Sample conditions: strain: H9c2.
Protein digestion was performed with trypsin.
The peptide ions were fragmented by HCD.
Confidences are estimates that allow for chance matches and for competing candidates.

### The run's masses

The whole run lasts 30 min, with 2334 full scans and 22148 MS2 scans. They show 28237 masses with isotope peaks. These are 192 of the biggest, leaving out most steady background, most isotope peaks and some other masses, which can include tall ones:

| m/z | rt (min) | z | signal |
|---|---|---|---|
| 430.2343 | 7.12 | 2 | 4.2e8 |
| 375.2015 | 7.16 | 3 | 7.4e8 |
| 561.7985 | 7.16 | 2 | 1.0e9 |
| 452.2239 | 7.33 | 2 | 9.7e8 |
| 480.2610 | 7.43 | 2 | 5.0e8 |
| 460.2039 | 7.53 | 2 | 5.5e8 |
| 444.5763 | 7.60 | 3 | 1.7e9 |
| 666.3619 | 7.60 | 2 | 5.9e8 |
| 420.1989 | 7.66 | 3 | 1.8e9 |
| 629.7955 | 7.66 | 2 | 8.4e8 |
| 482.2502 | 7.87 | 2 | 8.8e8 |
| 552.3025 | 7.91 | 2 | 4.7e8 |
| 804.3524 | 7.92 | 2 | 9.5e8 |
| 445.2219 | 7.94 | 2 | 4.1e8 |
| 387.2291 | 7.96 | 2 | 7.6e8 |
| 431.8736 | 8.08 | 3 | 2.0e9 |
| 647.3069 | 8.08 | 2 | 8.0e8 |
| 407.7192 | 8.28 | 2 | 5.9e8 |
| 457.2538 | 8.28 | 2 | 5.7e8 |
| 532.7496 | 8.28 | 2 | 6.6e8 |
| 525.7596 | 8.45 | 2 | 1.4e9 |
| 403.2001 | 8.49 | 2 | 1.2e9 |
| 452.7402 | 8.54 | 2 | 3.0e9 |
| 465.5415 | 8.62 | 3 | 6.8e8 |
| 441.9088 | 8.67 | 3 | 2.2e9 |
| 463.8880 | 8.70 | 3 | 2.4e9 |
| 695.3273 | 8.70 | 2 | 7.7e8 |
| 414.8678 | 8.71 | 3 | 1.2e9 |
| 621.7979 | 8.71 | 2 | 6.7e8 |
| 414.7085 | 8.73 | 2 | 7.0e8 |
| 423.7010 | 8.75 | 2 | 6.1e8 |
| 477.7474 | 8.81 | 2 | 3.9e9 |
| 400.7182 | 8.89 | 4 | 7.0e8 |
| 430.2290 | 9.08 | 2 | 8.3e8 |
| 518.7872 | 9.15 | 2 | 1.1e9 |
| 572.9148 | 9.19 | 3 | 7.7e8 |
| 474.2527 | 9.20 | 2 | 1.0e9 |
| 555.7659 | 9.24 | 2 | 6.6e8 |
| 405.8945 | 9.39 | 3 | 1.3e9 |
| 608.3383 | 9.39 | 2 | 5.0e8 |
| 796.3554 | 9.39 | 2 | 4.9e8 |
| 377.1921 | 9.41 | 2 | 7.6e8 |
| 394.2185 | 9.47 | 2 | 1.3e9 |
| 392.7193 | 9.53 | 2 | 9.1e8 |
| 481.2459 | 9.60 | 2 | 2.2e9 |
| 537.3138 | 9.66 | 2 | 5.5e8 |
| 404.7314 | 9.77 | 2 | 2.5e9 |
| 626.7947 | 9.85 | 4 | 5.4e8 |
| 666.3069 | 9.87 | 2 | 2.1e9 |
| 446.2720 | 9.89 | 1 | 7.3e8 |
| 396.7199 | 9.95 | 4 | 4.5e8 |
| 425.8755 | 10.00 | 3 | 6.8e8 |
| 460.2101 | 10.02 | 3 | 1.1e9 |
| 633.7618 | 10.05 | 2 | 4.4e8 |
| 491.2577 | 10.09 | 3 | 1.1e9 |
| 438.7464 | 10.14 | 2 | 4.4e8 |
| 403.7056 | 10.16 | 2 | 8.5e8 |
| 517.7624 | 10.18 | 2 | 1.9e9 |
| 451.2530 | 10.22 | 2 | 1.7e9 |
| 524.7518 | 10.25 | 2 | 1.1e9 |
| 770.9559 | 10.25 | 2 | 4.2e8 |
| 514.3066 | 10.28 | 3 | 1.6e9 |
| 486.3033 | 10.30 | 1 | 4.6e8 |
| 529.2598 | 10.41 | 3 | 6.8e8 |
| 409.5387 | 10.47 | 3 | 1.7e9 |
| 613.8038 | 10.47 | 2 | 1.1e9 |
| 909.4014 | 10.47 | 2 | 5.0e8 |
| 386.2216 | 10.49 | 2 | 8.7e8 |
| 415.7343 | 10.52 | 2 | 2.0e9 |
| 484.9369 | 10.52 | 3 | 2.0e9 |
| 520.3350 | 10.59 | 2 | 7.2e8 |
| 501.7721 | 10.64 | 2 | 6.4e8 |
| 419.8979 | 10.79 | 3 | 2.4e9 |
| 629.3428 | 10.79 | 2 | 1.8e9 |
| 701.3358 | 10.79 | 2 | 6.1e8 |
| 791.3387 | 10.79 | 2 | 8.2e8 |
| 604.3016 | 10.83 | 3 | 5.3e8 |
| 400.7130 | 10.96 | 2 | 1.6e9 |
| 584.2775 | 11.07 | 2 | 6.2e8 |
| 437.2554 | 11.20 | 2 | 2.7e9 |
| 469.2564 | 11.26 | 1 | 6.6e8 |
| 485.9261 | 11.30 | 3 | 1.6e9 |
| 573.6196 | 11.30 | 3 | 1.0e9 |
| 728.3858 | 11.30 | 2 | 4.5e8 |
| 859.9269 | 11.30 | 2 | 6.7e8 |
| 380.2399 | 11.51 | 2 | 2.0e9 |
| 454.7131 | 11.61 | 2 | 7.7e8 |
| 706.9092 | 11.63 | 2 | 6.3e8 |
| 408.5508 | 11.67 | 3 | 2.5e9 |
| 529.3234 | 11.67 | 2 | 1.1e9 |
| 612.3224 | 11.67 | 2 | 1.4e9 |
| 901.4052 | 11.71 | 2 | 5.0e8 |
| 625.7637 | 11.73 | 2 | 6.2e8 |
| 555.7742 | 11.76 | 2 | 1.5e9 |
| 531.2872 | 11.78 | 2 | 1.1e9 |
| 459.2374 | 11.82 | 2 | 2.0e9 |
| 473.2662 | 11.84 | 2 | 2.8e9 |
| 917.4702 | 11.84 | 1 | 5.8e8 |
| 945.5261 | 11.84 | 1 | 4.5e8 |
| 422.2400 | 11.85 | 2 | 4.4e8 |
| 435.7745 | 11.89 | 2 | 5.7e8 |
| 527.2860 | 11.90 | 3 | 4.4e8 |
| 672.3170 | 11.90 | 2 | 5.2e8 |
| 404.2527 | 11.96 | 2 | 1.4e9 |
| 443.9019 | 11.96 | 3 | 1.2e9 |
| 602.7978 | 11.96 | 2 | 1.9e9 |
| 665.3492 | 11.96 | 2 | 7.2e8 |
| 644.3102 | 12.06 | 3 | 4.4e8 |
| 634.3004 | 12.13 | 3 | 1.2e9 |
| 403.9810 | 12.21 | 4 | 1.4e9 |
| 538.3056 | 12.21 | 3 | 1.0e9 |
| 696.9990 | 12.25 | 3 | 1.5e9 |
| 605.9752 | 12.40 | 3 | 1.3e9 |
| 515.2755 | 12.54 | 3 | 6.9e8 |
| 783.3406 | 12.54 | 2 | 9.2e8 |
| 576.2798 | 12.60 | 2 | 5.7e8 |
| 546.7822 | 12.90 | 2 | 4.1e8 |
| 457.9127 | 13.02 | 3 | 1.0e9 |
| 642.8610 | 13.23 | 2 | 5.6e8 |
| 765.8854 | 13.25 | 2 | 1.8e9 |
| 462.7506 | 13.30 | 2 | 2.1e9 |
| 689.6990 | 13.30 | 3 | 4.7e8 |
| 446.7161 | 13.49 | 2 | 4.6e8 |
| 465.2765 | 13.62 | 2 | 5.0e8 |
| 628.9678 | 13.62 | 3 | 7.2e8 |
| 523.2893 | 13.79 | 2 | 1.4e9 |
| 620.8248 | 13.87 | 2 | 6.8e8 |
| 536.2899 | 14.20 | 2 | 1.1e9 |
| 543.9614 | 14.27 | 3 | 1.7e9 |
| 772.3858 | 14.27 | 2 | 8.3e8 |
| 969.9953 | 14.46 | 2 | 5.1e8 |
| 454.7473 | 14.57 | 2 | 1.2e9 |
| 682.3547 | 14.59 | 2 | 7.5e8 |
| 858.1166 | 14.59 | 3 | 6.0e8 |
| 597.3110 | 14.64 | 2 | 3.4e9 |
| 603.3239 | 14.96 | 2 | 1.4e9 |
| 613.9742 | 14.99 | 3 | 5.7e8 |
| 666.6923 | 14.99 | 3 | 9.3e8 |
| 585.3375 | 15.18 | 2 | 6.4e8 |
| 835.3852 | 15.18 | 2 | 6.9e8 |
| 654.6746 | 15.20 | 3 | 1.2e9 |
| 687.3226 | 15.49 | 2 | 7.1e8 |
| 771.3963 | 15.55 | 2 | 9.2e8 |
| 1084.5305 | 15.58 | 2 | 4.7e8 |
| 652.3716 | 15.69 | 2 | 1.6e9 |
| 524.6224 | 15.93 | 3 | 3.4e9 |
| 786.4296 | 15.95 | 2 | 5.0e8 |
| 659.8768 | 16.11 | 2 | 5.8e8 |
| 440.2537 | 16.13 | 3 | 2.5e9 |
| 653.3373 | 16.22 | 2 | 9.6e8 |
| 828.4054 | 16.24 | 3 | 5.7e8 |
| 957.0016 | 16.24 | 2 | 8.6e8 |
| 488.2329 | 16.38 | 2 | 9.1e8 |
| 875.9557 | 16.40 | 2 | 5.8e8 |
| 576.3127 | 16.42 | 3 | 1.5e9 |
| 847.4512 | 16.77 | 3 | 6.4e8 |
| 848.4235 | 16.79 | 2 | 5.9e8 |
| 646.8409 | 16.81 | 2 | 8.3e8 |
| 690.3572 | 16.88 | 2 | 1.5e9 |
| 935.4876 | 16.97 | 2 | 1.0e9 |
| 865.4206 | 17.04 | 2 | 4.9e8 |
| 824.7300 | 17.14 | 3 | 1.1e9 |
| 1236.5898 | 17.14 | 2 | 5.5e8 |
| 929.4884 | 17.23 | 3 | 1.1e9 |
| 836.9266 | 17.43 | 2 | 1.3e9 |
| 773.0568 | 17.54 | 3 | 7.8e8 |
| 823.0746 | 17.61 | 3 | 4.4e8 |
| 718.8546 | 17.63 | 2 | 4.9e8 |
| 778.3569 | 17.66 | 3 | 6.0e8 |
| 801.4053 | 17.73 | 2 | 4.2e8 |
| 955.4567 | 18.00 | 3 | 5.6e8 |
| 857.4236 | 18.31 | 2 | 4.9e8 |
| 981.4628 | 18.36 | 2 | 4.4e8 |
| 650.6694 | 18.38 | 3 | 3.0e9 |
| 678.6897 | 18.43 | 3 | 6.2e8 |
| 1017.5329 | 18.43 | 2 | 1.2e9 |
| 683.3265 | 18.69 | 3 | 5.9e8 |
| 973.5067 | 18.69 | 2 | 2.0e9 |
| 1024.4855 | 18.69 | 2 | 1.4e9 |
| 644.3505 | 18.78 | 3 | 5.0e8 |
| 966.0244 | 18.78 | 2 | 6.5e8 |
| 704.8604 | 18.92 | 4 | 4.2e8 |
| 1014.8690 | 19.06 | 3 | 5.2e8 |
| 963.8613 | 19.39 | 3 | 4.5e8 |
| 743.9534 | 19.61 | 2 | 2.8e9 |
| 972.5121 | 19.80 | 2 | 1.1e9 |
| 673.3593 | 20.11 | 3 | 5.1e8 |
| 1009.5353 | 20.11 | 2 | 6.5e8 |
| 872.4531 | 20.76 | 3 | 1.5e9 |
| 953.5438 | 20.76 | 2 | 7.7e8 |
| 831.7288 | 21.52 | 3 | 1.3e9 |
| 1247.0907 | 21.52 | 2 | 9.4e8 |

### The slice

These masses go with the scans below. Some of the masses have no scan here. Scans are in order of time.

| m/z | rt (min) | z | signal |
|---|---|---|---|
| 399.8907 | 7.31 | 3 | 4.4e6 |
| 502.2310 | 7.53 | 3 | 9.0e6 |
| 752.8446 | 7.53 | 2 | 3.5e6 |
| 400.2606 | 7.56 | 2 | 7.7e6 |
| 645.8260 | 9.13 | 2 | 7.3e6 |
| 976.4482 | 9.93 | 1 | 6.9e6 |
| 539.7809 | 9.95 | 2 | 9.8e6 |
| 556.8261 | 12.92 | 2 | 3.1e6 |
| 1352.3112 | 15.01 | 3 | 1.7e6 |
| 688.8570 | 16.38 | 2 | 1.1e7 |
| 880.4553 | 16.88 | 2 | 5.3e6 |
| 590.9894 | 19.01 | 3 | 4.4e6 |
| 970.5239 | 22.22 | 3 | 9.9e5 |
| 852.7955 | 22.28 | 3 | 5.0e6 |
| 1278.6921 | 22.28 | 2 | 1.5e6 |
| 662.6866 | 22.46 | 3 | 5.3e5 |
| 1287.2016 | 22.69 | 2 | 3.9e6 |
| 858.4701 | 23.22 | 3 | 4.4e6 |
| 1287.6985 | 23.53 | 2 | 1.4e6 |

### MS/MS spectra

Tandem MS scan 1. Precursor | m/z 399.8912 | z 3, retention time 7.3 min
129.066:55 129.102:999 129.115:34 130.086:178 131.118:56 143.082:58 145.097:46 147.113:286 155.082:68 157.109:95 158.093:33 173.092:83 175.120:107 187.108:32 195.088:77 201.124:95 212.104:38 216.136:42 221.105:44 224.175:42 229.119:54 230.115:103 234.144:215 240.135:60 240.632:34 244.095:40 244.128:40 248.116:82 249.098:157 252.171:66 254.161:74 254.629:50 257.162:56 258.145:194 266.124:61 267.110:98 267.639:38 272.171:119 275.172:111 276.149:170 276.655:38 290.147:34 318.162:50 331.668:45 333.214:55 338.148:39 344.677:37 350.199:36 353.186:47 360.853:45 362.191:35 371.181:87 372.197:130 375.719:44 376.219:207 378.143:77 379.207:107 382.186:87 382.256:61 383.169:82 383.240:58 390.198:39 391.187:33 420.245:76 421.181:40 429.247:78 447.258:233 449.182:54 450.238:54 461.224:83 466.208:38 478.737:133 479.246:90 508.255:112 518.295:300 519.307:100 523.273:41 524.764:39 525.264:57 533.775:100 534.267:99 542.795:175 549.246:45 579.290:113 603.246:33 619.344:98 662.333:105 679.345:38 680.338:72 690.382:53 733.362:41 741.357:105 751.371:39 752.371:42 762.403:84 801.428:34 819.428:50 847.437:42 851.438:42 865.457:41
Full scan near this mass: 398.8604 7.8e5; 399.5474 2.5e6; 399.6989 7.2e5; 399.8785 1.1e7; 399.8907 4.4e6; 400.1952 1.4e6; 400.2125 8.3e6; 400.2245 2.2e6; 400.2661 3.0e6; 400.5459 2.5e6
Peptide: LKGHGGEVSVSK (high, 99%)
Annotated peaks: [(129.10, "y1-H2O"), (130.09, "y1-NH3"), (147.11, "y1"), (216.14, "y2-H2O"), (224.18, "b2-H2O"), (234.14, "y2"), (244.10, "int. GGE"), (331.67, "b7-NH3++"), (333.21, "y3"), (344.68, "y7-NH3++"), (353.19, "y7++"), (420.25, "y4"), (450.24, "y9++"), (478.74, "y10++"), (519.31, "y5"), (533.78, "y11-H2O++"), (534.27, "y11-NH3++"), (542.80, "y11++"), (662.33, "b7-NH3"), (679.35, "b7"), (762.40, "y8"), (847.44, "b9-H2O"), (865.46, "b9")]

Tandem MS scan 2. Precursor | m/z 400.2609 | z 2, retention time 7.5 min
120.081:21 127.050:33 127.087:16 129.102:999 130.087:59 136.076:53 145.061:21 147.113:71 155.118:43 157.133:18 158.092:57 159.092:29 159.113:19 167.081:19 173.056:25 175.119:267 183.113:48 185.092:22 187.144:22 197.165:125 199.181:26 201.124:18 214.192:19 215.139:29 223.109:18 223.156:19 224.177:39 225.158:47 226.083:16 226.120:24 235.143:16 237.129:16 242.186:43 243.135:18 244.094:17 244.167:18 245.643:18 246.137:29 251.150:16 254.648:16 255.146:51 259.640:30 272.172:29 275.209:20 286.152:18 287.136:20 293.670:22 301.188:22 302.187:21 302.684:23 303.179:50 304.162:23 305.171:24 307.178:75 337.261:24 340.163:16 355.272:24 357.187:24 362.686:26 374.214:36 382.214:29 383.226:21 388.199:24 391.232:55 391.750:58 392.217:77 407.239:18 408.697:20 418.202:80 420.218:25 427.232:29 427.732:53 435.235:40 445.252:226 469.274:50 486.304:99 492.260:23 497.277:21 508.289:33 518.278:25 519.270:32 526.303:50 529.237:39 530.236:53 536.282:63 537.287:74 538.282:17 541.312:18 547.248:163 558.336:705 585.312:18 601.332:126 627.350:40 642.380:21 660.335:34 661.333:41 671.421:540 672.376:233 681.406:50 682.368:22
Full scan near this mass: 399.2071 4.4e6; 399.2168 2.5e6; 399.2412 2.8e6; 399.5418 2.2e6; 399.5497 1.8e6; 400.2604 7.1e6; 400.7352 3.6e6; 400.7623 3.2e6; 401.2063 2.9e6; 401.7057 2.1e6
Peptide: KLIAQAR (medium, 70%); alternatively KLLAQAR (very low, 15%)
Mass alone cannot separate the I and L versions.
Annotated peaks for the first candidate: [(158.09, "y1-NH3"), (175.12, "y1"), (214.19, "a2"), (224.18, "b2-H2O"), (225.16, "b2-NH3"), (242.19, "b2"), (337.26, "b3-H2O"), (355.27, "b3"), (357.19, "y3-NH3"), (374.21, "y3"), (391.75, "precursor-NH3++"), (445.25, "y4"), (541.31, "y5-NH3"), (558.34, "y5"), (671.42, "y6")]

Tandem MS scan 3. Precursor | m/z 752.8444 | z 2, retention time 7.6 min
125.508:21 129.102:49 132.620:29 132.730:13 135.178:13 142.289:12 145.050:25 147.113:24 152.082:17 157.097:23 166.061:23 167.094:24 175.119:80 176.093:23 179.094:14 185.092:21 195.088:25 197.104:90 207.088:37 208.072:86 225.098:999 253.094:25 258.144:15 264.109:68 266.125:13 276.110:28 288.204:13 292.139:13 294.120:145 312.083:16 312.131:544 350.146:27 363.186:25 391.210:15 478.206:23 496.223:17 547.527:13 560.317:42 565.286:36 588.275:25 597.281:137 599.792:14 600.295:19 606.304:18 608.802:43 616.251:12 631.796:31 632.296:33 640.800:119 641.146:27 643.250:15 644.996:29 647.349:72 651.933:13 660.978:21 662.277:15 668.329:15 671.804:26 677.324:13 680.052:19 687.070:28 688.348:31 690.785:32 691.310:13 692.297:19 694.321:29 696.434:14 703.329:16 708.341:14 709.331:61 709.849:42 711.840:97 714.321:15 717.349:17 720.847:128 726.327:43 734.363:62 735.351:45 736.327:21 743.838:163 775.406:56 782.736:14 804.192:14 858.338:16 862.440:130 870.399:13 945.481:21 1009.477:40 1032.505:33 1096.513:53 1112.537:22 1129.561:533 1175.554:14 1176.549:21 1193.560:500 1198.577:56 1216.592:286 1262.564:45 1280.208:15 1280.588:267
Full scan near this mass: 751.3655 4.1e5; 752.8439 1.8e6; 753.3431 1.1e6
Peptide: SHSPSM(ox)SQSGSQLR (high, 99%)
Annotated peaks: [(157.10, "int. SP-CO"), (175.12, "y1"), (185.09, "int. SP"), (197.10, "a2"), (207.09, "b2-H2O"), (225.10, "b2"), (288.20, "y2"), (294.12, "b3-H2O"), (312.13, "b3"), (478.21, "b5-H2O"), (560.32, "y5"), (565.29, "y11-CH4SO++"), (588.28, "y11-H2O++"), (597.28, "y11++"), (608.80, "y12-CH4SO++"), (631.80, "y12-H2O++"), (632.30, "y12-H2O++ isotope"), (640.80, "y12++"), (643.25, "b6"), (647.35, "y6"), (709.33, "y13++"), (720.85, "precursor-CH4SO++"), (743.84, "precursor-H2O++"), (775.41, "y7"), (858.34, "b8"), (862.44, "y8"), (945.48, "y9-CH4SO"), (1009.48, "y9"), (1032.51, "y10-CH4SO"), (1096.51, "y10"), (1129.56, "y11-CH4SO"), (1175.55, "y11-H2O"), (1193.56, "y11"), (1216.59, "y12-CH4SO"), (1280.59, "y12")]

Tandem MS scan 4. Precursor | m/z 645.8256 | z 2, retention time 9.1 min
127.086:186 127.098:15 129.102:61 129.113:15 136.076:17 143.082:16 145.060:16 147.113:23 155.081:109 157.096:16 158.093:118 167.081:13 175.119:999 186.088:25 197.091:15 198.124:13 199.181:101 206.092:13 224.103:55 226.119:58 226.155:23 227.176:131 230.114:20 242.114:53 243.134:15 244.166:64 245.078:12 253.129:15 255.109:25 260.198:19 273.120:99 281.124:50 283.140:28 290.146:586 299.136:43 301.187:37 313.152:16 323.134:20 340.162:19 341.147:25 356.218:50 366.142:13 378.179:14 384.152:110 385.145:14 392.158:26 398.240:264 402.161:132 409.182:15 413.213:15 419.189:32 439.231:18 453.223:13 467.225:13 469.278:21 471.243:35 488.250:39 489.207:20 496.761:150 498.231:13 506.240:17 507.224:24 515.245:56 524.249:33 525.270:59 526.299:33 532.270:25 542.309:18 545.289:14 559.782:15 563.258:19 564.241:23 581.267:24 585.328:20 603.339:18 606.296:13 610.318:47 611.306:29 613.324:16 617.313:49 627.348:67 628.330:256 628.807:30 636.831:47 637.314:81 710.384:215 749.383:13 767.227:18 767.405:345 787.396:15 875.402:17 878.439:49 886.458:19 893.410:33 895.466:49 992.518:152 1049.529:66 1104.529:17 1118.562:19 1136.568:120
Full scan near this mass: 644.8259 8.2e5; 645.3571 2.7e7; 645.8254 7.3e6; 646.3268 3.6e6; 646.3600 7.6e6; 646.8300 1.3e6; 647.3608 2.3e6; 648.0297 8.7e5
Peptide: GPSGPQGPSGAPGPK (high, 99%)
Annotated peaks: [(127.09, "a2"), (129.10, "y1-H2O"), (145.06, "int. SG"), (147.11, "y1"), (155.08, "b2"), (158.09, "int. QG-CO"), (186.09, "int. QG"), (198.12, "int. PQ-CO"), (224.10, "b3-H2O"), (226.12, "int. PQ"), (226.16, "y2-H2O"), (242.11, "b3"), (244.17, "y2"), (281.12, "b4-H2O"), (283.14, "int. GPQ"), (299.14, "b4"), (301.19, "y3"), (313.15, "int. PSGA"), (340.16, "int. GPQG"), (378.18, "b5-H2O"), (398.24, "y4"), (439.23, "y10-H2O++"), (467.23, "int. PSGPQ"), (469.28, "y5"), (488.25, "y11-NH3++"), (496.76, "y11++"), (506.24, "b6-H2O"), (507.22, "b6-NH3"), (524.25, "b6"), (525.27, "y12++"), (526.30, "y6"), (559.78, "y13-H2O++"), (563.26, "b7-H2O"), (564.24, "b7-NH3"), (581.27, "b7"), (613.32, "y7"), (617.31, "y14++"), (637.31, "precursor-NH3++"), (710.38, "y8"), (767.41, "y9"), (875.40, "b11-H2O"), (878.44, "y10-NH3"), (893.41, "b11"), (895.47, "y10"), (992.52, "y11"), (1049.53, "y12"), (1118.56, "y13-H2O"), (1136.57, "y13")]

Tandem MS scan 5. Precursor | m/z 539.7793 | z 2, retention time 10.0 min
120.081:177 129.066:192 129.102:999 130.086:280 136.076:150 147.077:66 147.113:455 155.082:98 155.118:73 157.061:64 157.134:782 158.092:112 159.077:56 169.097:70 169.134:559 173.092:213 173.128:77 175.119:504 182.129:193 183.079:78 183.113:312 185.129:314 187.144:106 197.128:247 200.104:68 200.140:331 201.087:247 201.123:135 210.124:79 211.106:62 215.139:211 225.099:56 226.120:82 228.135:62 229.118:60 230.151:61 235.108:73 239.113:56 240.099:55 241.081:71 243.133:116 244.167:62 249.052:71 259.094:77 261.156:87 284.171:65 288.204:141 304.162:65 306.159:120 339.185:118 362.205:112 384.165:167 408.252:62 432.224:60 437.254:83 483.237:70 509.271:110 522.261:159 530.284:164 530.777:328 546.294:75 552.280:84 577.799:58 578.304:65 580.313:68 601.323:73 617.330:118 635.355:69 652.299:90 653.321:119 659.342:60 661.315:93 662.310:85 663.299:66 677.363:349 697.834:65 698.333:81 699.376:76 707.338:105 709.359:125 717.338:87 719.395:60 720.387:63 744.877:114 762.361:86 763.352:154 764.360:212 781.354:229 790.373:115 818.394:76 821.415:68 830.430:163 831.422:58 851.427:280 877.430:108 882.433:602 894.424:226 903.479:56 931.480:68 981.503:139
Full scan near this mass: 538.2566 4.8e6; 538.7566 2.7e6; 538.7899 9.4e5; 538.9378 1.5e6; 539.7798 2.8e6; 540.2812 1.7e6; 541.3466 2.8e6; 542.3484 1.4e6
Peptide: QVSSPAFTNK (high, 99%)
Annotated peaks: [(120.08, "immonium F"), (129.10, "y1-H2O"), (130.09, "y1-NH3"), (147.11, "y1"), (200.14, "a2"), (210.12, "b2-H2O"), (211.11, "b2-NH3"), (228.14, "b2"), (261.16, "y2"), (339.19, "y6++"), (362.21, "y3"), (509.27, "y4"), (530.78, "precursor-H2O++"), (552.28, "b6-H2O"), (580.31, "y5"), (677.36, "y6"), (851.43, "y8")]

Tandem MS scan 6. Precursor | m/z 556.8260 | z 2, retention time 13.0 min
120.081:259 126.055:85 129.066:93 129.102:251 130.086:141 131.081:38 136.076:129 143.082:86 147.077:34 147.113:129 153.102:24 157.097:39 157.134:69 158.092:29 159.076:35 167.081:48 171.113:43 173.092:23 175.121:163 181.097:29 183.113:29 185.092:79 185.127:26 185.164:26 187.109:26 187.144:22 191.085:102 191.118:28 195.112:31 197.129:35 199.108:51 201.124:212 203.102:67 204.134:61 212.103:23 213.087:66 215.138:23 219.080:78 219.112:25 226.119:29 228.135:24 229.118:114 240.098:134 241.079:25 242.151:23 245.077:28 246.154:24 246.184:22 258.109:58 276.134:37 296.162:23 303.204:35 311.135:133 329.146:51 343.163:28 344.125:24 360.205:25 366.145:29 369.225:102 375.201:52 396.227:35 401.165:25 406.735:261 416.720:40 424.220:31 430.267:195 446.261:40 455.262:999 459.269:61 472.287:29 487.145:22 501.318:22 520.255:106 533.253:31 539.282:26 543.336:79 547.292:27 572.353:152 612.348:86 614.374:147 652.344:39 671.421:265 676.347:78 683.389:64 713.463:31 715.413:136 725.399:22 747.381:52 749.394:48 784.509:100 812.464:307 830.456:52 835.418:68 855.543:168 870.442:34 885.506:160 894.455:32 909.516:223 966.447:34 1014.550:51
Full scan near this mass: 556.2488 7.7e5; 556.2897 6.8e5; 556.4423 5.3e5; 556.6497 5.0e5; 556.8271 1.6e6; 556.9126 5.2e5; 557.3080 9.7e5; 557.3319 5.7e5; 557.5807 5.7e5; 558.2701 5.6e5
Peptide: EQAIVLVNAR (high, 99%)
Annotated peaks: [(158.09, "y1-NH3"), (175.12, "y1"), (240.10, "b2-H2O"), (241.08, "b2-NH3"), (246.15, "y2"), (258.11, "b2"), (311.14, "b3-H2O"), (329.15, "b3"), (360.21, "y3"), (424.22, "b4-H2O"), (459.27, "y4"), (572.35, "y5"), (671.42, "y6"), (784.51, "y7"), (855.54, "y8")]
Apparently also in the isolation window: VEGDVALPSVK, 2+, precursor 557.31. Ions: y1 147.11, b2 229.12, y2 246.18, b4 401.17, y4 430.27, y9 885.51, y10 1014.55

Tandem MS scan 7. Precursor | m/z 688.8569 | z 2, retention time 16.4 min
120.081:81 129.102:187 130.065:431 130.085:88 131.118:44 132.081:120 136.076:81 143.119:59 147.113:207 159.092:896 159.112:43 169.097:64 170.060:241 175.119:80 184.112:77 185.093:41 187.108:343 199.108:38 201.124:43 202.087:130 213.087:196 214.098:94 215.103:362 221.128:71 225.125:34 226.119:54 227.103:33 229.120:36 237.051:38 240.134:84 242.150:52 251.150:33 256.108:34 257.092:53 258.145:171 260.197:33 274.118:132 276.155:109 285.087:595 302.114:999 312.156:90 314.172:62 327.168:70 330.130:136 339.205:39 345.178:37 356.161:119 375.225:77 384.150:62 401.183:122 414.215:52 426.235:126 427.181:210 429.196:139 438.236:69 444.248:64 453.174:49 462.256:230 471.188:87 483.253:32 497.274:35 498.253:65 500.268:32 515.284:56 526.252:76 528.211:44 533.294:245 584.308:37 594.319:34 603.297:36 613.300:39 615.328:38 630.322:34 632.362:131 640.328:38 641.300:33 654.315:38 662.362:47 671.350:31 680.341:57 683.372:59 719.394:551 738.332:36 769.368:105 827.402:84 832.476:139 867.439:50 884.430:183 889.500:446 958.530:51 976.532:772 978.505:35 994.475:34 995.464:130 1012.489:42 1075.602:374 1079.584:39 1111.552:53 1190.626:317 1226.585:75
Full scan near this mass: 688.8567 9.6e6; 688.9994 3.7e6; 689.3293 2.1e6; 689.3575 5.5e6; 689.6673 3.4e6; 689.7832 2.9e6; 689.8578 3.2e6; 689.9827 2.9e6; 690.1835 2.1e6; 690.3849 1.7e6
Peptide: WDVSGISVASVEK (high, 99%)
Annotated peaks: [(129.10, "y1-H2O"), (130.09, "y1-NH3"), (147.11, "y1"), (159.09, "immonium W"), (159.11, "int. VS-CO"), (169.10, "int. VS-H2O"), (187.11, "int. VS"), (201.12, "int. IS"), (215.10, "int. DV"), (229.12, "int. VE"), (258.15, "y2-H2O"), (274.12, "a2"), (276.16, "y2"), (302.11, "b2"), (345.18, "int. SGIS"), (375.23, "y3"), (401.18, "b3"), (444.25, "y4-H2O"), (462.26, "y4"), (515.28, "y5-H2O"), (533.29, "y5"), (632.36, "y6"), (680.34, "precursor-NH3++"), (719.39, "y7"), (832.48, "y8"), (889.50, "y9"), (958.53, "y10-H2O"), (976.53, "y10"), (1075.60, "y11"), (1190.63, "y12")]

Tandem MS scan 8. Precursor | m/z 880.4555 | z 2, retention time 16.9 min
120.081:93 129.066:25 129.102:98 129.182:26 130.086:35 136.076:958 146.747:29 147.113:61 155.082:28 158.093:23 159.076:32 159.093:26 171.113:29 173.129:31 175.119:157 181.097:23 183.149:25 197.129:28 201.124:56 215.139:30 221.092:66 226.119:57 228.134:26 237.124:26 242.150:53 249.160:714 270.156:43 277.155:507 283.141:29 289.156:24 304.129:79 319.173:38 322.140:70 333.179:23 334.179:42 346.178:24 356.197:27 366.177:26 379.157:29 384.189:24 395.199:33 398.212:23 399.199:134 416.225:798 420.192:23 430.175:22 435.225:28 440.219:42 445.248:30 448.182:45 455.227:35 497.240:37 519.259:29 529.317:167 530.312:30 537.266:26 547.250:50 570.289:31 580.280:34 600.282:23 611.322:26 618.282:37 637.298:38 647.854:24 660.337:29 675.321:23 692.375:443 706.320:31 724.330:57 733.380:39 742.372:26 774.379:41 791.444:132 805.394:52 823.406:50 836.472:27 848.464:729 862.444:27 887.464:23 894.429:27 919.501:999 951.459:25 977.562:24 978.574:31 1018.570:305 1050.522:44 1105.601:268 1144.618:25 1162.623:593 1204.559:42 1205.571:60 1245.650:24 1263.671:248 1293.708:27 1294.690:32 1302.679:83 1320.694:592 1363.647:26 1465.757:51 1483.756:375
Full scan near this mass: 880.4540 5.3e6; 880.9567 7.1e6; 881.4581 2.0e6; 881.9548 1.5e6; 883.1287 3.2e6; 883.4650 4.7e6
Peptide: YLYGTGSVAGVYLPGSR (high, 99%)
Annotated peaks: [(129.07, "int. AG"), (136.08, "immonium Y"), (155.08, "int. PG"), (158.09, "y1-NH3"), (159.08, "int. GT"), (171.11, "int. VA"), (175.12, "y1"), (221.09, "int. YG"), (228.13, "int. VAG"), (249.16, "a2"), (277.16, "b2"), (304.13, "int. YGT-H2O"), (319.17, "y3"), (322.14, "int. YGT"), (334.18, "int. LYG"), (398.21, "y4-H2O"), (399.20, "y4-NH3"), (416.23, "y4"), (435.23, "int. LYGT"), (440.22, "b3"), (497.24, "b4"), (580.28, "b5-H2O"), (637.30, "b6-H2O"), (692.38, "y6"), (724.33, "b7-H2O"), (733.38, "y15-H2O++"), (791.44, "y7"), (823.41, "b8-H2O"), (848.46, "y8"), (894.43, "b9-H2O"), (919.50, "y9"), (951.46, "b10-H2O"), (1018.57, "y10"), (1050.52, "b11-H2O"), (1105.60, "y11"), (1144.62, "y12-H2O"), (1162.62, "y12"), (1245.65, "y13-H2O"), (1263.67, "y13"), (1302.68, "y14-H2O"), (1320.69, "y14"), (1465.76, "y15-H2O"), (1483.76, "y15")]

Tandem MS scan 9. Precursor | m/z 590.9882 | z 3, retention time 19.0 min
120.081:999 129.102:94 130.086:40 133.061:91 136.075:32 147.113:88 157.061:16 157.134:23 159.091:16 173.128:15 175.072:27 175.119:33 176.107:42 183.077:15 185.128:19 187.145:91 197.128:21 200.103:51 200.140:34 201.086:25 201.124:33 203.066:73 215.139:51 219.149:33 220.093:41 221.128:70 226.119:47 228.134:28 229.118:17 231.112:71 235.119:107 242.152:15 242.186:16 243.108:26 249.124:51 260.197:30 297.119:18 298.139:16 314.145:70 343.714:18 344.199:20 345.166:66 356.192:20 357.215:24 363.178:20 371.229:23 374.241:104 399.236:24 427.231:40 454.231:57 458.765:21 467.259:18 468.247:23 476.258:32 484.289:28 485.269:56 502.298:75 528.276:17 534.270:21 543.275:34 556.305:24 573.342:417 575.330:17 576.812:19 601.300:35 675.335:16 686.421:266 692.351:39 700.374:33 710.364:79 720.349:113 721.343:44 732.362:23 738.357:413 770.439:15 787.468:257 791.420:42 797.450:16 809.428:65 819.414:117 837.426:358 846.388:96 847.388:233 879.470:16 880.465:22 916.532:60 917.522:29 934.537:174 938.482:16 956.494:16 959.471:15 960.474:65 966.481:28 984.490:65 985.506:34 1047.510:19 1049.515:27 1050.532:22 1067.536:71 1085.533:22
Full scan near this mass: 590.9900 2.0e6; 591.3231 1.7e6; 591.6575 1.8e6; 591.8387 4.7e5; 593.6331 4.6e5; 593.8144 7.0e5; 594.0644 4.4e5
Peptide: HPQLDFVFTLAQNLK (high, 99%)
Annotated peaks: [(120.08, "immonium F"), (129.10, "y1-H2O"), (130.09, "y1-NH3"), (147.11, "y1"), (157.13, "int. LA-CO"), (185.13, "int. LA"), (187.15, "int. TL-CO"), (197.13, "int. TL-H2O"), (200.10, "int. AQ"), (200.14, "int. NL-CO"), (201.12, "int. LD-CO"), (215.14, "int. TL"), (221.13, "int. FT-CO"), (226.12, "int. PQ"), (228.13, "int. NL"), (229.12, "int. LD"), (231.11, "int. FT-H2O"), (235.12, "b2"), (242.15, "int. QL"), (242.19, "y2-H2O"), (243.11, "int. QN"), (249.12, "int. FT"), (260.20, "y2"), (314.15, "int. AQN"), (343.71, "y6++"), (345.17, "b3-H2O"), (356.19, "int. QNL"), (357.22, "y3-NH3"), (363.18, "b3"), (374.24, "y3"), (427.23, "int. LAQN"), (454.23, "int. PQLD"), (458.77, "y8-H2O++"), (476.26, "b4"), (484.29, "y4-H2O"), (485.27, "y4-NH3"), (502.30, "y4"), (534.27, "b9-H2O++"), (543.28, "b9++"), (556.31, "y5-NH3"), (601.30, "int. PQLDF"), (686.42, "y6"), (710.36, "a6"), (720.35, "b6-H2O"), (738.36, "b6"), (770.44, "y7-NH3"), (787.47, "y7"), (809.43, "a7"), (819.41, "b7-H2O"), (837.43, "b7"), (916.53, "y8-H2O"), (934.54, "y8"), (956.49, "a8"), (966.48, "b8-H2O"), (984.49, "b8"), (1067.54, "b9-H2O"), (1085.53, "b9")]

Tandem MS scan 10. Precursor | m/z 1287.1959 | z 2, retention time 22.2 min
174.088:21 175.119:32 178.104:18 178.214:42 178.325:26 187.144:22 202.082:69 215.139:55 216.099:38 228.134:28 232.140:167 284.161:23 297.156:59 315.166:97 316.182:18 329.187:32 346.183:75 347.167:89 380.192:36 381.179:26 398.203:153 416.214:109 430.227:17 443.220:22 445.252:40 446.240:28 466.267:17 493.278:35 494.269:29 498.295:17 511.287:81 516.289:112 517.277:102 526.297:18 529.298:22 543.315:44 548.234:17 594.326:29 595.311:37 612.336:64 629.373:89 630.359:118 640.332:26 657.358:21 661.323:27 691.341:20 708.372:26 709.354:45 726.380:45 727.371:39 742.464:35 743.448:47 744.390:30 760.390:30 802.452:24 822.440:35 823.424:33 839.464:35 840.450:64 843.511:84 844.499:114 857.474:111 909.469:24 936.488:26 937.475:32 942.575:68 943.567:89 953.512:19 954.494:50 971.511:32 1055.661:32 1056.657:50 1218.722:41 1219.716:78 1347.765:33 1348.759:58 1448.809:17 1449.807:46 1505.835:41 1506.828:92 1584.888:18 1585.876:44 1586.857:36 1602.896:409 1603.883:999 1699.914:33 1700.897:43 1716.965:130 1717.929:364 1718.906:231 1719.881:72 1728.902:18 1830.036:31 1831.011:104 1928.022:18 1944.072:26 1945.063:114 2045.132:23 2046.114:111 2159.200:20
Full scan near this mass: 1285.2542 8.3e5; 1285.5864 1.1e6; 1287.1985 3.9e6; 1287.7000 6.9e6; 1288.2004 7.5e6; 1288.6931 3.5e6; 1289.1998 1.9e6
Peptide: NSITLTNLNPGTEYIVTIIAVNGR (high, 99%)
Annotated peaks: [(174.09, "a2"), (175.12, "y1"), (202.08, "b2"), (232.14, "y2"), (297.16, "b3-H2O"), (315.17, "b3"), (346.18, "y3"), (398.20, "b4-H2O"), (416.21, "b4"), (430.23, "int. TLTN"), (445.25, "y4"), (511.29, "b5-H2O"), (516.29, "y5"), (529.30, "b5"), (548.23, "int. PGTEY"), (612.34, "b6-H2O"), (629.37, "y6"), (661.32, "int. PGTEYI"), (726.38, "b7-H2O"), (727.37, "b7-NH3"), (742.46, "y7"), (744.39, "b7"), (839.46, "b8-H2O"), (840.45, "b8-NH3"), (843.51, "y8"), (857.47, "b8"), (942.58, "y9"), (953.51, "b9-H2O"), (954.49, "b9-NH3"), (971.51, "b9"), (1055.66, "y10"), (1218.72, "y11"), (1347.77, "y12"), (1448.81, "y13"), (1505.84, "y14"), (1584.89, "y15-H2O"), (1585.88, "y15-NH3"), (1602.90, "y15"), (1699.91, "y16-NH3"), (1928.02, "b18-NH3"), (1944.07, "y18")]

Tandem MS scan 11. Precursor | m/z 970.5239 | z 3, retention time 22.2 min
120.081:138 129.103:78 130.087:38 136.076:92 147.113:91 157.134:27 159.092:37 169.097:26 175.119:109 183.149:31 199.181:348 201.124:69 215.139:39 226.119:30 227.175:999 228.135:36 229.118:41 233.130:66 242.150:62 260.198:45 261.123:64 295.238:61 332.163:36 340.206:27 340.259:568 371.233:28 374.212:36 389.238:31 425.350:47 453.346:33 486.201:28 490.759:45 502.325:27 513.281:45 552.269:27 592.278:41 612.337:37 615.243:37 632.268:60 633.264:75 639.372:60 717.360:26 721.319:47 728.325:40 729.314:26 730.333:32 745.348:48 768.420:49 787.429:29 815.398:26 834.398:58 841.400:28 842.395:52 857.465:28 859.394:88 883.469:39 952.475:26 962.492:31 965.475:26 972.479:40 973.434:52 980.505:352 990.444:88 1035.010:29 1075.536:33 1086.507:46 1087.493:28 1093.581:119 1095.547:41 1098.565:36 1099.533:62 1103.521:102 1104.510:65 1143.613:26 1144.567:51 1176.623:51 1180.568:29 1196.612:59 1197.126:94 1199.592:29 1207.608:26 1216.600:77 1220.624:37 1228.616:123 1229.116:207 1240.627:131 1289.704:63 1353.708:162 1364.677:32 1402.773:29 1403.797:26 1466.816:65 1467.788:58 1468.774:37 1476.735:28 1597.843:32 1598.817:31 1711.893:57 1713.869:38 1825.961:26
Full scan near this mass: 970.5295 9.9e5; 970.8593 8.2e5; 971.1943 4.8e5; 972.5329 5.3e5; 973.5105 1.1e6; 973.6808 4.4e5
Peptide: ILLLPYAGNELNMIIM(ox)LPDEHIELK with an M+1 precursor (medium, 80%); alternatively ILLLPYAGN(deam)ELNMIIM(ox)LPDEHIELK (very low, 5%); alternatively other (very low, 15%)
A deamidated peptide is hard to tell from a heavier isotope of the unmodified one.
Annotated peaks for the first candidate: [(129.10, "y1-H2O"), (130.09, "y1-NH3"), (136.08, "immonium Y"), (147.11, "y1"), (199.18, "a2"), (227.18, "b2"), (228.14, "int. LN"), (233.13, "int. PY-CO"), (260.20, "y2"), (261.12, "int. PY"), (332.16, "int. PYA"), (340.26, "b3"), (371.23, "y3-H2O"), (374.21, "int. IIM(ox)"), (389.24, "y3"), (425.35, "a4"), (453.35, "b4"), (490.76, "y8++"), (502.33, "y4"), (592.28, "int. PDEHI"), (632.27, "int. PYAGNE"), (639.37, "y5"), (721.32, "int. PDEHIE"), (768.42, "y6"), (883.47, "y7"), (962.49, "y8-H2O"), (980.51, "y8"), (1093.58, "y9"), (1098.57, "y19++"), (1176.62, "y10-CH4SO"), (1196.61, "y21-CH4SO++"), (1228.62, "y21++"), (1229.12, "y21++ isotope"), (1240.63, "y10"), (1353.71, "y11"), (1466.82, "y12"), (1597.84, "y13"), (1711.89, "y14")]

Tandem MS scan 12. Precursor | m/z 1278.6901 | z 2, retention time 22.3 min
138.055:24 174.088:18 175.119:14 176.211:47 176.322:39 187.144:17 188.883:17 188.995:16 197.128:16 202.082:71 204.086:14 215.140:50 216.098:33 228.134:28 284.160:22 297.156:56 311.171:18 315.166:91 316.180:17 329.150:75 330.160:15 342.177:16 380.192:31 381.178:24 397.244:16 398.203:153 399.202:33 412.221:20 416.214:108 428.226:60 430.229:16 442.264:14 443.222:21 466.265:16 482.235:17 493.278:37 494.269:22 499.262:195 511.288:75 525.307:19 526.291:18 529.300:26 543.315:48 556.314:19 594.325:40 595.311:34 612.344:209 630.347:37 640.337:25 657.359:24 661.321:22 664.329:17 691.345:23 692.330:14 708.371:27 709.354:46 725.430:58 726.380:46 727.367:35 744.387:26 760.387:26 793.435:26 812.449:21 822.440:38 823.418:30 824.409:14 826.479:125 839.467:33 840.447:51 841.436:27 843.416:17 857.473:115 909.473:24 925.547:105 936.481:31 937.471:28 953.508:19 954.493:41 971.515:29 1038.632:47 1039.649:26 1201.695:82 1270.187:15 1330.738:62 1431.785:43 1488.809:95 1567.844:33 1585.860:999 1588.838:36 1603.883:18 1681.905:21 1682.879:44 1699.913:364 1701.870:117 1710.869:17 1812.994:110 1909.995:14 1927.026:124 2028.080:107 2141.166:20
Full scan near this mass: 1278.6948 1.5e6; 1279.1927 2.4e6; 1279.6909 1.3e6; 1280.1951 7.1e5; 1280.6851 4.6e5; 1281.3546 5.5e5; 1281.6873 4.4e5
Relative to scan 10, the neutral mass is about 17.01 Da lighter. Recurring here: that scan's b2, b3, b4, b5, b7, b8, b9 and y1. Moved by the same mass: that scan's y9 to 925.55, y10 to 1038.63, y11 to 1201.70, y12 to 1330.74, y13 to 1431.79.
Peptide: NSITLTNLNPGTEYIVTIIAVN(-nh3)GR (medium, 75%); alternatively other (very low, 25%)
Annotated peaks: [(174.09, "a2"), (175.12, "y1"), (187.14, "int. IT-CO"), (197.13, "int. IT-H2O"), (202.08, "b2"), (215.14, "int. IT"), (216.10, "int. TN"), (228.13, "int. NL"), (297.16, "b3-H2O"), (315.17, "b3"), (342.18, "int. NLN"), (398.20, "b4-H2O"), (416.21, "b4"), (428.23, "y4"), (430.23, "int. TLTN"), (442.26, "int. LTNL"), (443.22, "int. TNLN"), (482.24, "y5-NH3"), (499.26, "y5"), (511.29, "b5-H2O"), (529.30, "b5"), (612.34, "y6"), (630.35, "b6"), (657.36, "y12-NH3++"), (661.32, "int. PGTEYI"), (725.43, "y7"), (726.38, "b7-H2O"), (727.37, "b7-NH3"), (744.39, "b7"), (793.44, "y15++"), (826.48, "y8"), (839.47, "b8-H2O"), (840.45, "b8-NH3"), (857.47, "b8"), (925.55, "y9"), (953.51, "b9-H2O"), (954.49, "b9-NH3"), (971.52, "b9"), (1038.63, "y10"), (1201.70, "y11"), (1330.74, "y12"), (1431.79, "y13"), (1488.81, "y14"), (1567.84, "y15-H2O"), (1585.86, "y15"), (1681.91, "y16-H2O"), (1682.88, "y16-NH3"), (1699.91, "y16"), (1812.99, "y17"), (1910.00, "y18-NH3"), (1927.03, "y18"), (2028.08, "y19"), (2141.17, "y20")]

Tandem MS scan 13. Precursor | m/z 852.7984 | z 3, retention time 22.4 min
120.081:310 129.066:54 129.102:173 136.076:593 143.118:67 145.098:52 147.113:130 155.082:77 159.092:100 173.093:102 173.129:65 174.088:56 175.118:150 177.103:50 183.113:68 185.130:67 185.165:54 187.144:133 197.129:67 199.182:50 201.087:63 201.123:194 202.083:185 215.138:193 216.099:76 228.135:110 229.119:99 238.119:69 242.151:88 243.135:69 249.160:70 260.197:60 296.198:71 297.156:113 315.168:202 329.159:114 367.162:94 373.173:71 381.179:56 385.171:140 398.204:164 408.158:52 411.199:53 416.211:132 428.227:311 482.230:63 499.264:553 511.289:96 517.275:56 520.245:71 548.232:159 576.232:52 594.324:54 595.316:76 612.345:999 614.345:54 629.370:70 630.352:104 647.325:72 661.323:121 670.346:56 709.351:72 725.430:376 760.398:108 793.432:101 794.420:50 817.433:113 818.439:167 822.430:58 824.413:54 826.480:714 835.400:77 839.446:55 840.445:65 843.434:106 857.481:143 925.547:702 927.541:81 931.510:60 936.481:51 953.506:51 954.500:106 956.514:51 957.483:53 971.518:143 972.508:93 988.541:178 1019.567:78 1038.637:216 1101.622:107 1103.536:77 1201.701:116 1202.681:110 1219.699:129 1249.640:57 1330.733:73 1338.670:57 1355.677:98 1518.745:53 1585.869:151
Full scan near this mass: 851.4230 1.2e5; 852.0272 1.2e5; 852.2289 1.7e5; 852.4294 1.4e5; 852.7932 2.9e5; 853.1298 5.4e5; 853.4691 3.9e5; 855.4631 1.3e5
Relative to scan 10, this peptide measures about 17.00 Da lighter. The peaks in common include that scan's b2, b3, b4, b8, b9 and y1. Moved by the same mass: scan 10's y10 to 1038.64, y11 to 1201.70, y12 to 1330.73, y15 to 1585.87.
Peptide: NSITLTNLNPGTEYIVTIIAVN(-nh3)GR (medium, 70%); alternatively other (very low, 30%)
Annotated peaks: [(136.08, "immonium Y"), (155.08, "int. PG"), (173.13, "int. SI-CO"), (174.09, "a2"), (175.12, "y1"), (183.11, "int. SI-H2O"), (185.13, "int. IA"), (187.14, "int. IT-CO"), (197.13, "int. IT-H2O"), (201.12, "int. SI"), (202.08, "b2"), (215.14, "int. IT"), (216.10, "int. TN"), (228.14, "int. NL"), (297.16, "b3-H2O"), (315.17, "b3"), (329.16, "y3"), (385.17, "int. PGTE"), (398.20, "b4-H2O"), (411.20, "y4-NH3"), (416.21, "b4"), (428.23, "y4"), (482.23, "y5-NH3"), (499.26, "y5"), (511.29, "b5-H2O"), (595.32, "y6-NH3"), (612.35, "y6"), (630.35, "b6"), (661.32, "int. PGTEYI"), (725.43, "y7"), (793.43, "y15++"), (826.48, "y8"), (839.45, "b8-H2O"), (840.45, "b8-NH3"), (857.48, "b8"), (925.55, "y9"), (953.51, "b9-H2O"), (954.50, "b9-NH3"), (971.52, "b9"), (1038.64, "y10"), (1201.70, "y11"), (1330.73, "y12"), (1338.67, "b13-NH3"), (1355.68, "b13"), (1518.75, "b14"), (1585.87, "y15")]

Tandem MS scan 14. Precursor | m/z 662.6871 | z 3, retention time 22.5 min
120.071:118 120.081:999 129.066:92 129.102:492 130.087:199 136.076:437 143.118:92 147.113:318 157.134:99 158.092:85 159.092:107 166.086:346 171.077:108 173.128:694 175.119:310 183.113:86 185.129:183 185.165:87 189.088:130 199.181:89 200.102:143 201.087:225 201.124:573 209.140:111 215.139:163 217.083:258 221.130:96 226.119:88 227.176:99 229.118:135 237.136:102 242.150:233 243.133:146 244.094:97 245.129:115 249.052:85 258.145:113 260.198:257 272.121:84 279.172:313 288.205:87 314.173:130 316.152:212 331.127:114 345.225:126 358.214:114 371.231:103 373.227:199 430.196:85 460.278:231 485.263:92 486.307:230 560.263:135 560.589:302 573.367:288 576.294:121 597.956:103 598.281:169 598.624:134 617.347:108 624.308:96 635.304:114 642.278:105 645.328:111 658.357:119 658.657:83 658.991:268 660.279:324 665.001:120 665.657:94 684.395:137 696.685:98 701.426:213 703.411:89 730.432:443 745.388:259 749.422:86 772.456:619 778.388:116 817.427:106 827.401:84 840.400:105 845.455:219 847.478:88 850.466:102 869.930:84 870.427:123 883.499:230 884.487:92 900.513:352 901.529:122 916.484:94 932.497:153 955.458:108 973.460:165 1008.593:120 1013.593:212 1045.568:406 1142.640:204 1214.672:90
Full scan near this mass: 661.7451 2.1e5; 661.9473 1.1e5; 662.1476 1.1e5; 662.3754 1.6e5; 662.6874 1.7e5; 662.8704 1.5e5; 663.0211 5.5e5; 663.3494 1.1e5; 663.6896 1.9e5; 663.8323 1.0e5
Peptide: TDLSDQIAELQAQIAELK (high, 99%)
Annotated peaks: [(129.10, "y1-H2O"), (130.09, "y1-NH3"), (147.11, "y1"), (189.09, "a2"), (217.08, "b2"), (260.20, "y2"), (314.17, "int. IAE"), (316.15, "int. DLS"), (331.13, "int. SDQ"), (371.23, "y3-H2O"), (460.28, "y4"), (573.37, "y5"), (642.28, "b6-H2O"), (660.28, "b6"), (684.40, "y6-NH3"), (701.43, "y6"), (772.46, "y7"), (883.50, "y8-NH3"), (900.51, "y8"), (973.46, "b9"), (1013.59, "y9"), (1142.64, "y10")]

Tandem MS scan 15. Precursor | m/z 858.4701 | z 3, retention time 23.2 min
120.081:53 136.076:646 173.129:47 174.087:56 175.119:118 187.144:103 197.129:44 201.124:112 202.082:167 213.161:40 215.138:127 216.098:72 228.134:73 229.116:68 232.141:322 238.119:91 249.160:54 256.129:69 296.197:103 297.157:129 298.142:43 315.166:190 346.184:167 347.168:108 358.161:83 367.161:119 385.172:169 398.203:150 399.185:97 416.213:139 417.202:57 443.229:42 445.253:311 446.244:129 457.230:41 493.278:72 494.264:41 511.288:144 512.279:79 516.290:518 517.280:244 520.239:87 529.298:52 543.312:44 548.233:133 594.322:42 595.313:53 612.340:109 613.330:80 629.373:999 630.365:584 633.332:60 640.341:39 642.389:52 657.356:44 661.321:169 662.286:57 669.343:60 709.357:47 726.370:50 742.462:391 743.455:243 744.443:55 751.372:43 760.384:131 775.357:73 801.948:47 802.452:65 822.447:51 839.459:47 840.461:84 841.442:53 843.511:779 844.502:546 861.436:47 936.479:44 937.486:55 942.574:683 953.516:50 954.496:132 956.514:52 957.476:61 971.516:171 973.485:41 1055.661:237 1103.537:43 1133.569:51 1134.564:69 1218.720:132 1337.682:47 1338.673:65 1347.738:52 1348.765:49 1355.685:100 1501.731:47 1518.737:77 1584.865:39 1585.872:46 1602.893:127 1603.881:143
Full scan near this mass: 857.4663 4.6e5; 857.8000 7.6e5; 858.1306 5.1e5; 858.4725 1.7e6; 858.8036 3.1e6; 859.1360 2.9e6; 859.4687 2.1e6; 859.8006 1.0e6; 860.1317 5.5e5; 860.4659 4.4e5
The same neutral mass as scan 10, at another charge. Shared peaks include that scan's y5, y6, y7, y8, y9, y10, y11 and y15.
Peptide: NSITLTNLNPGTEYIVTIIAVNGR (high, 99%)
Annotated peaks: [(136.08, "immonium Y"), (173.13, "int. SI-CO"), (174.09, "a2"), (175.12, "y1"), (187.14, "int. IT-CO"), (197.13, "int. IT-H2O"), (201.12, "int. SI"), (202.08, "b2"), (213.16, "int. IV"), (215.14, "int. IT"), (216.10, "int. TN"), (228.13, "int. NL"), (232.14, "y2"), (238.12, "int. PGT-H2O"), (256.13, "int. PGT"), (297.16, "b3-H2O"), (298.14, "b3-NH3"), (315.17, "b3"), (346.18, "y3"), (385.17, "int. PGTE"), (398.20, "b4-H2O"), (399.19, "b4-NH3"), (416.21, "b4"), (443.23, "int. TNLN"), (445.25, "y4"), (511.29, "b5-H2O"), (516.29, "y5"), (529.30, "b5"), (548.23, "int. PGTEY"), (612.34, "b6-H2O"), (629.37, "y6"), (661.32, "int. PGTEYI"), (742.46, "y7"), (801.95, "y15++"), (802.45, "y15++ isotope"), (839.46, "b8-H2O"), (843.51, "y8"), (942.57, "y9"), (954.50, "b9-NH3"), (971.52, "b9"), (1055.66, "y10"), (1218.72, "y11"), (1337.68, "b13-H2O"), (1355.69, "b13"), (1501.73, "b14-NH3"), (1518.74, "b14"), (1584.87, "y15-H2O"), (1585.87, "y15-NH3"), (1602.89, "y15")]

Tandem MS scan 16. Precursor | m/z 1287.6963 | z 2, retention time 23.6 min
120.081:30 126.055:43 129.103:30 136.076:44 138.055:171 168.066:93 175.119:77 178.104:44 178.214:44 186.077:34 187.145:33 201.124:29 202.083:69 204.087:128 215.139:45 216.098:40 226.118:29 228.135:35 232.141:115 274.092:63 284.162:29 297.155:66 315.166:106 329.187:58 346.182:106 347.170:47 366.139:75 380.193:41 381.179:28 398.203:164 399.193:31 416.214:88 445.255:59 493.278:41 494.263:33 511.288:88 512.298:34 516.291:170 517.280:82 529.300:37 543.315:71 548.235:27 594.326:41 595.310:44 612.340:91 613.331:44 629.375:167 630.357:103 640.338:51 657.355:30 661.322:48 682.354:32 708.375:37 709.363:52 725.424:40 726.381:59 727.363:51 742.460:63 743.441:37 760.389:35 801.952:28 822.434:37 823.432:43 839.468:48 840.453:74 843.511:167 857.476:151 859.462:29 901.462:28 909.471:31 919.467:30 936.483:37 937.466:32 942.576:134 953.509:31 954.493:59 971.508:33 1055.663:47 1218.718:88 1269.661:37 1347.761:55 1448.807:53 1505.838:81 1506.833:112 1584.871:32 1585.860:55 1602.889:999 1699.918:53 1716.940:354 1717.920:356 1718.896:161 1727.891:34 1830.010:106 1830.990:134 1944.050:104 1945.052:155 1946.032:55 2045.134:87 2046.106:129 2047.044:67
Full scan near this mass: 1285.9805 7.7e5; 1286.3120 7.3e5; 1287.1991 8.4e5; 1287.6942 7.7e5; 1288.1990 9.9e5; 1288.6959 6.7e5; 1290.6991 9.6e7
Compared with scan 15, the neutral mass is about 0.99 Da heavier. Recurring here: that scan's y6, y7, y8, y9, y10, y11, y15 and y15++.
Peptide: NSITLTNLN(deam)PGTEYIVTIIAVNGR (medium, 75%); alternatively NSITLTNLNPGTEYIVTIIAVNGR with an M+1 precursor (very low, 25%)
A deamidated peptide is hard to tell from a heavier isotope of the unmodified one.
Annotated peaks for the first candidate: [(136.08, "immonium Y"), (175.12, "y1"), (187.15, "int. IT-CO"), (201.12, "int. SI"), (202.08, "b2"), (215.14, "int. IT"), (216.10, "int. TN"), (228.14, "int. NL"), (232.14, "y2"), (297.16, "b3-H2O"), (315.17, "b3"), (346.18, "y3"), (398.20, "b4-H2O"), (399.19, "b4-NH3"), (416.21, "b4"), (445.26, "y4"), (511.29, "b5-H2O"), (516.29, "y5"), (529.30, "b5"), (548.24, "int. PGTEY"), (612.34, "b6-H2O"), (613.33, "b6-NH3"), (629.38, "y6"), (630.36, "b6"), (661.32, "int. PGTEYI"), (725.42, "y7-NH3"), (726.38, "b7-H2O"), (727.36, "b7-NH3"), (742.46, "y7"), (801.95, "y15++"), (839.47, "b8-H2O"), (840.45, "b8-NH3"), (843.51, "y8"), (857.48, "b8"), (859.46, "y16++"), (942.58, "y9"), (954.49, "b9-H2O"), (1055.66, "y10"), (1218.72, "y11"), (1347.76, "y12"), (1448.81, "y13"), (1505.84, "y14"), (1506.83, "y14 isotope"), (1584.87, "y15-H2O"), (1585.86, "y15-NH3"), (1602.89, "y15"), (1699.92, "y16-H2O"), (1717.92, "y16"), (1830.99, "y17"), (1945.05, "y18"), (1946.03, "b18"), (2046.11, "y19")]

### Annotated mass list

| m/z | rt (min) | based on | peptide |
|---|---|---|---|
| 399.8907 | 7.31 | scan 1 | LKGHGGEVSVSK |
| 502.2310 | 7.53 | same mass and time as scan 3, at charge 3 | SHSPSM(ox)SQSGSQLR |
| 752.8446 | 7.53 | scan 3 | SHSPSM(ox)SQSGSQLR |
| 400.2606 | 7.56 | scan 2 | KLIAQAR (I or L uncertain) |
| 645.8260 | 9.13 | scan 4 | GPSGPQGPSGAPGPK |
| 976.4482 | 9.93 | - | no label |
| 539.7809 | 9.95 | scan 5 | QVSSPAFTNK |
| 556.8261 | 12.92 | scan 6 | EQAIVLVNAR |
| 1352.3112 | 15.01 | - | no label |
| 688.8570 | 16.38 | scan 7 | WDVSGISVASVEK |
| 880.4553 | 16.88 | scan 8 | YLYGTGSVAGVYLPGSR |
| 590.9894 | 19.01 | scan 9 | HPQLDFVFTLAQNLK |
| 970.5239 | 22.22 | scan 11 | ILLLPYAGNELNMIIM(ox)LPDEHIELK with an M+1 precursor (uncertain) |
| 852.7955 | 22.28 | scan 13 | NSITLTNLNPGTEYIVTIIAVN(-nh3)GR (uncertain) |
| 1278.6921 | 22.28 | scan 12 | NSITLTNLNPGTEYIVTIIAVN(-nh3)GR (uncertain) |
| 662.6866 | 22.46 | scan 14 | TDLSDQIAELQAQIAELK |
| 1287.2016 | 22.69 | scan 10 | NSITLTNLNPGTEYIVTIIAVNGR |
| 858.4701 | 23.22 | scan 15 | NSITLTNLNPGTEYIVTIIAVNGR |
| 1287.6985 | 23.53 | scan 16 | NSITLTNLN(deam)PGTEYIVTIIAVNGR (uncertain) |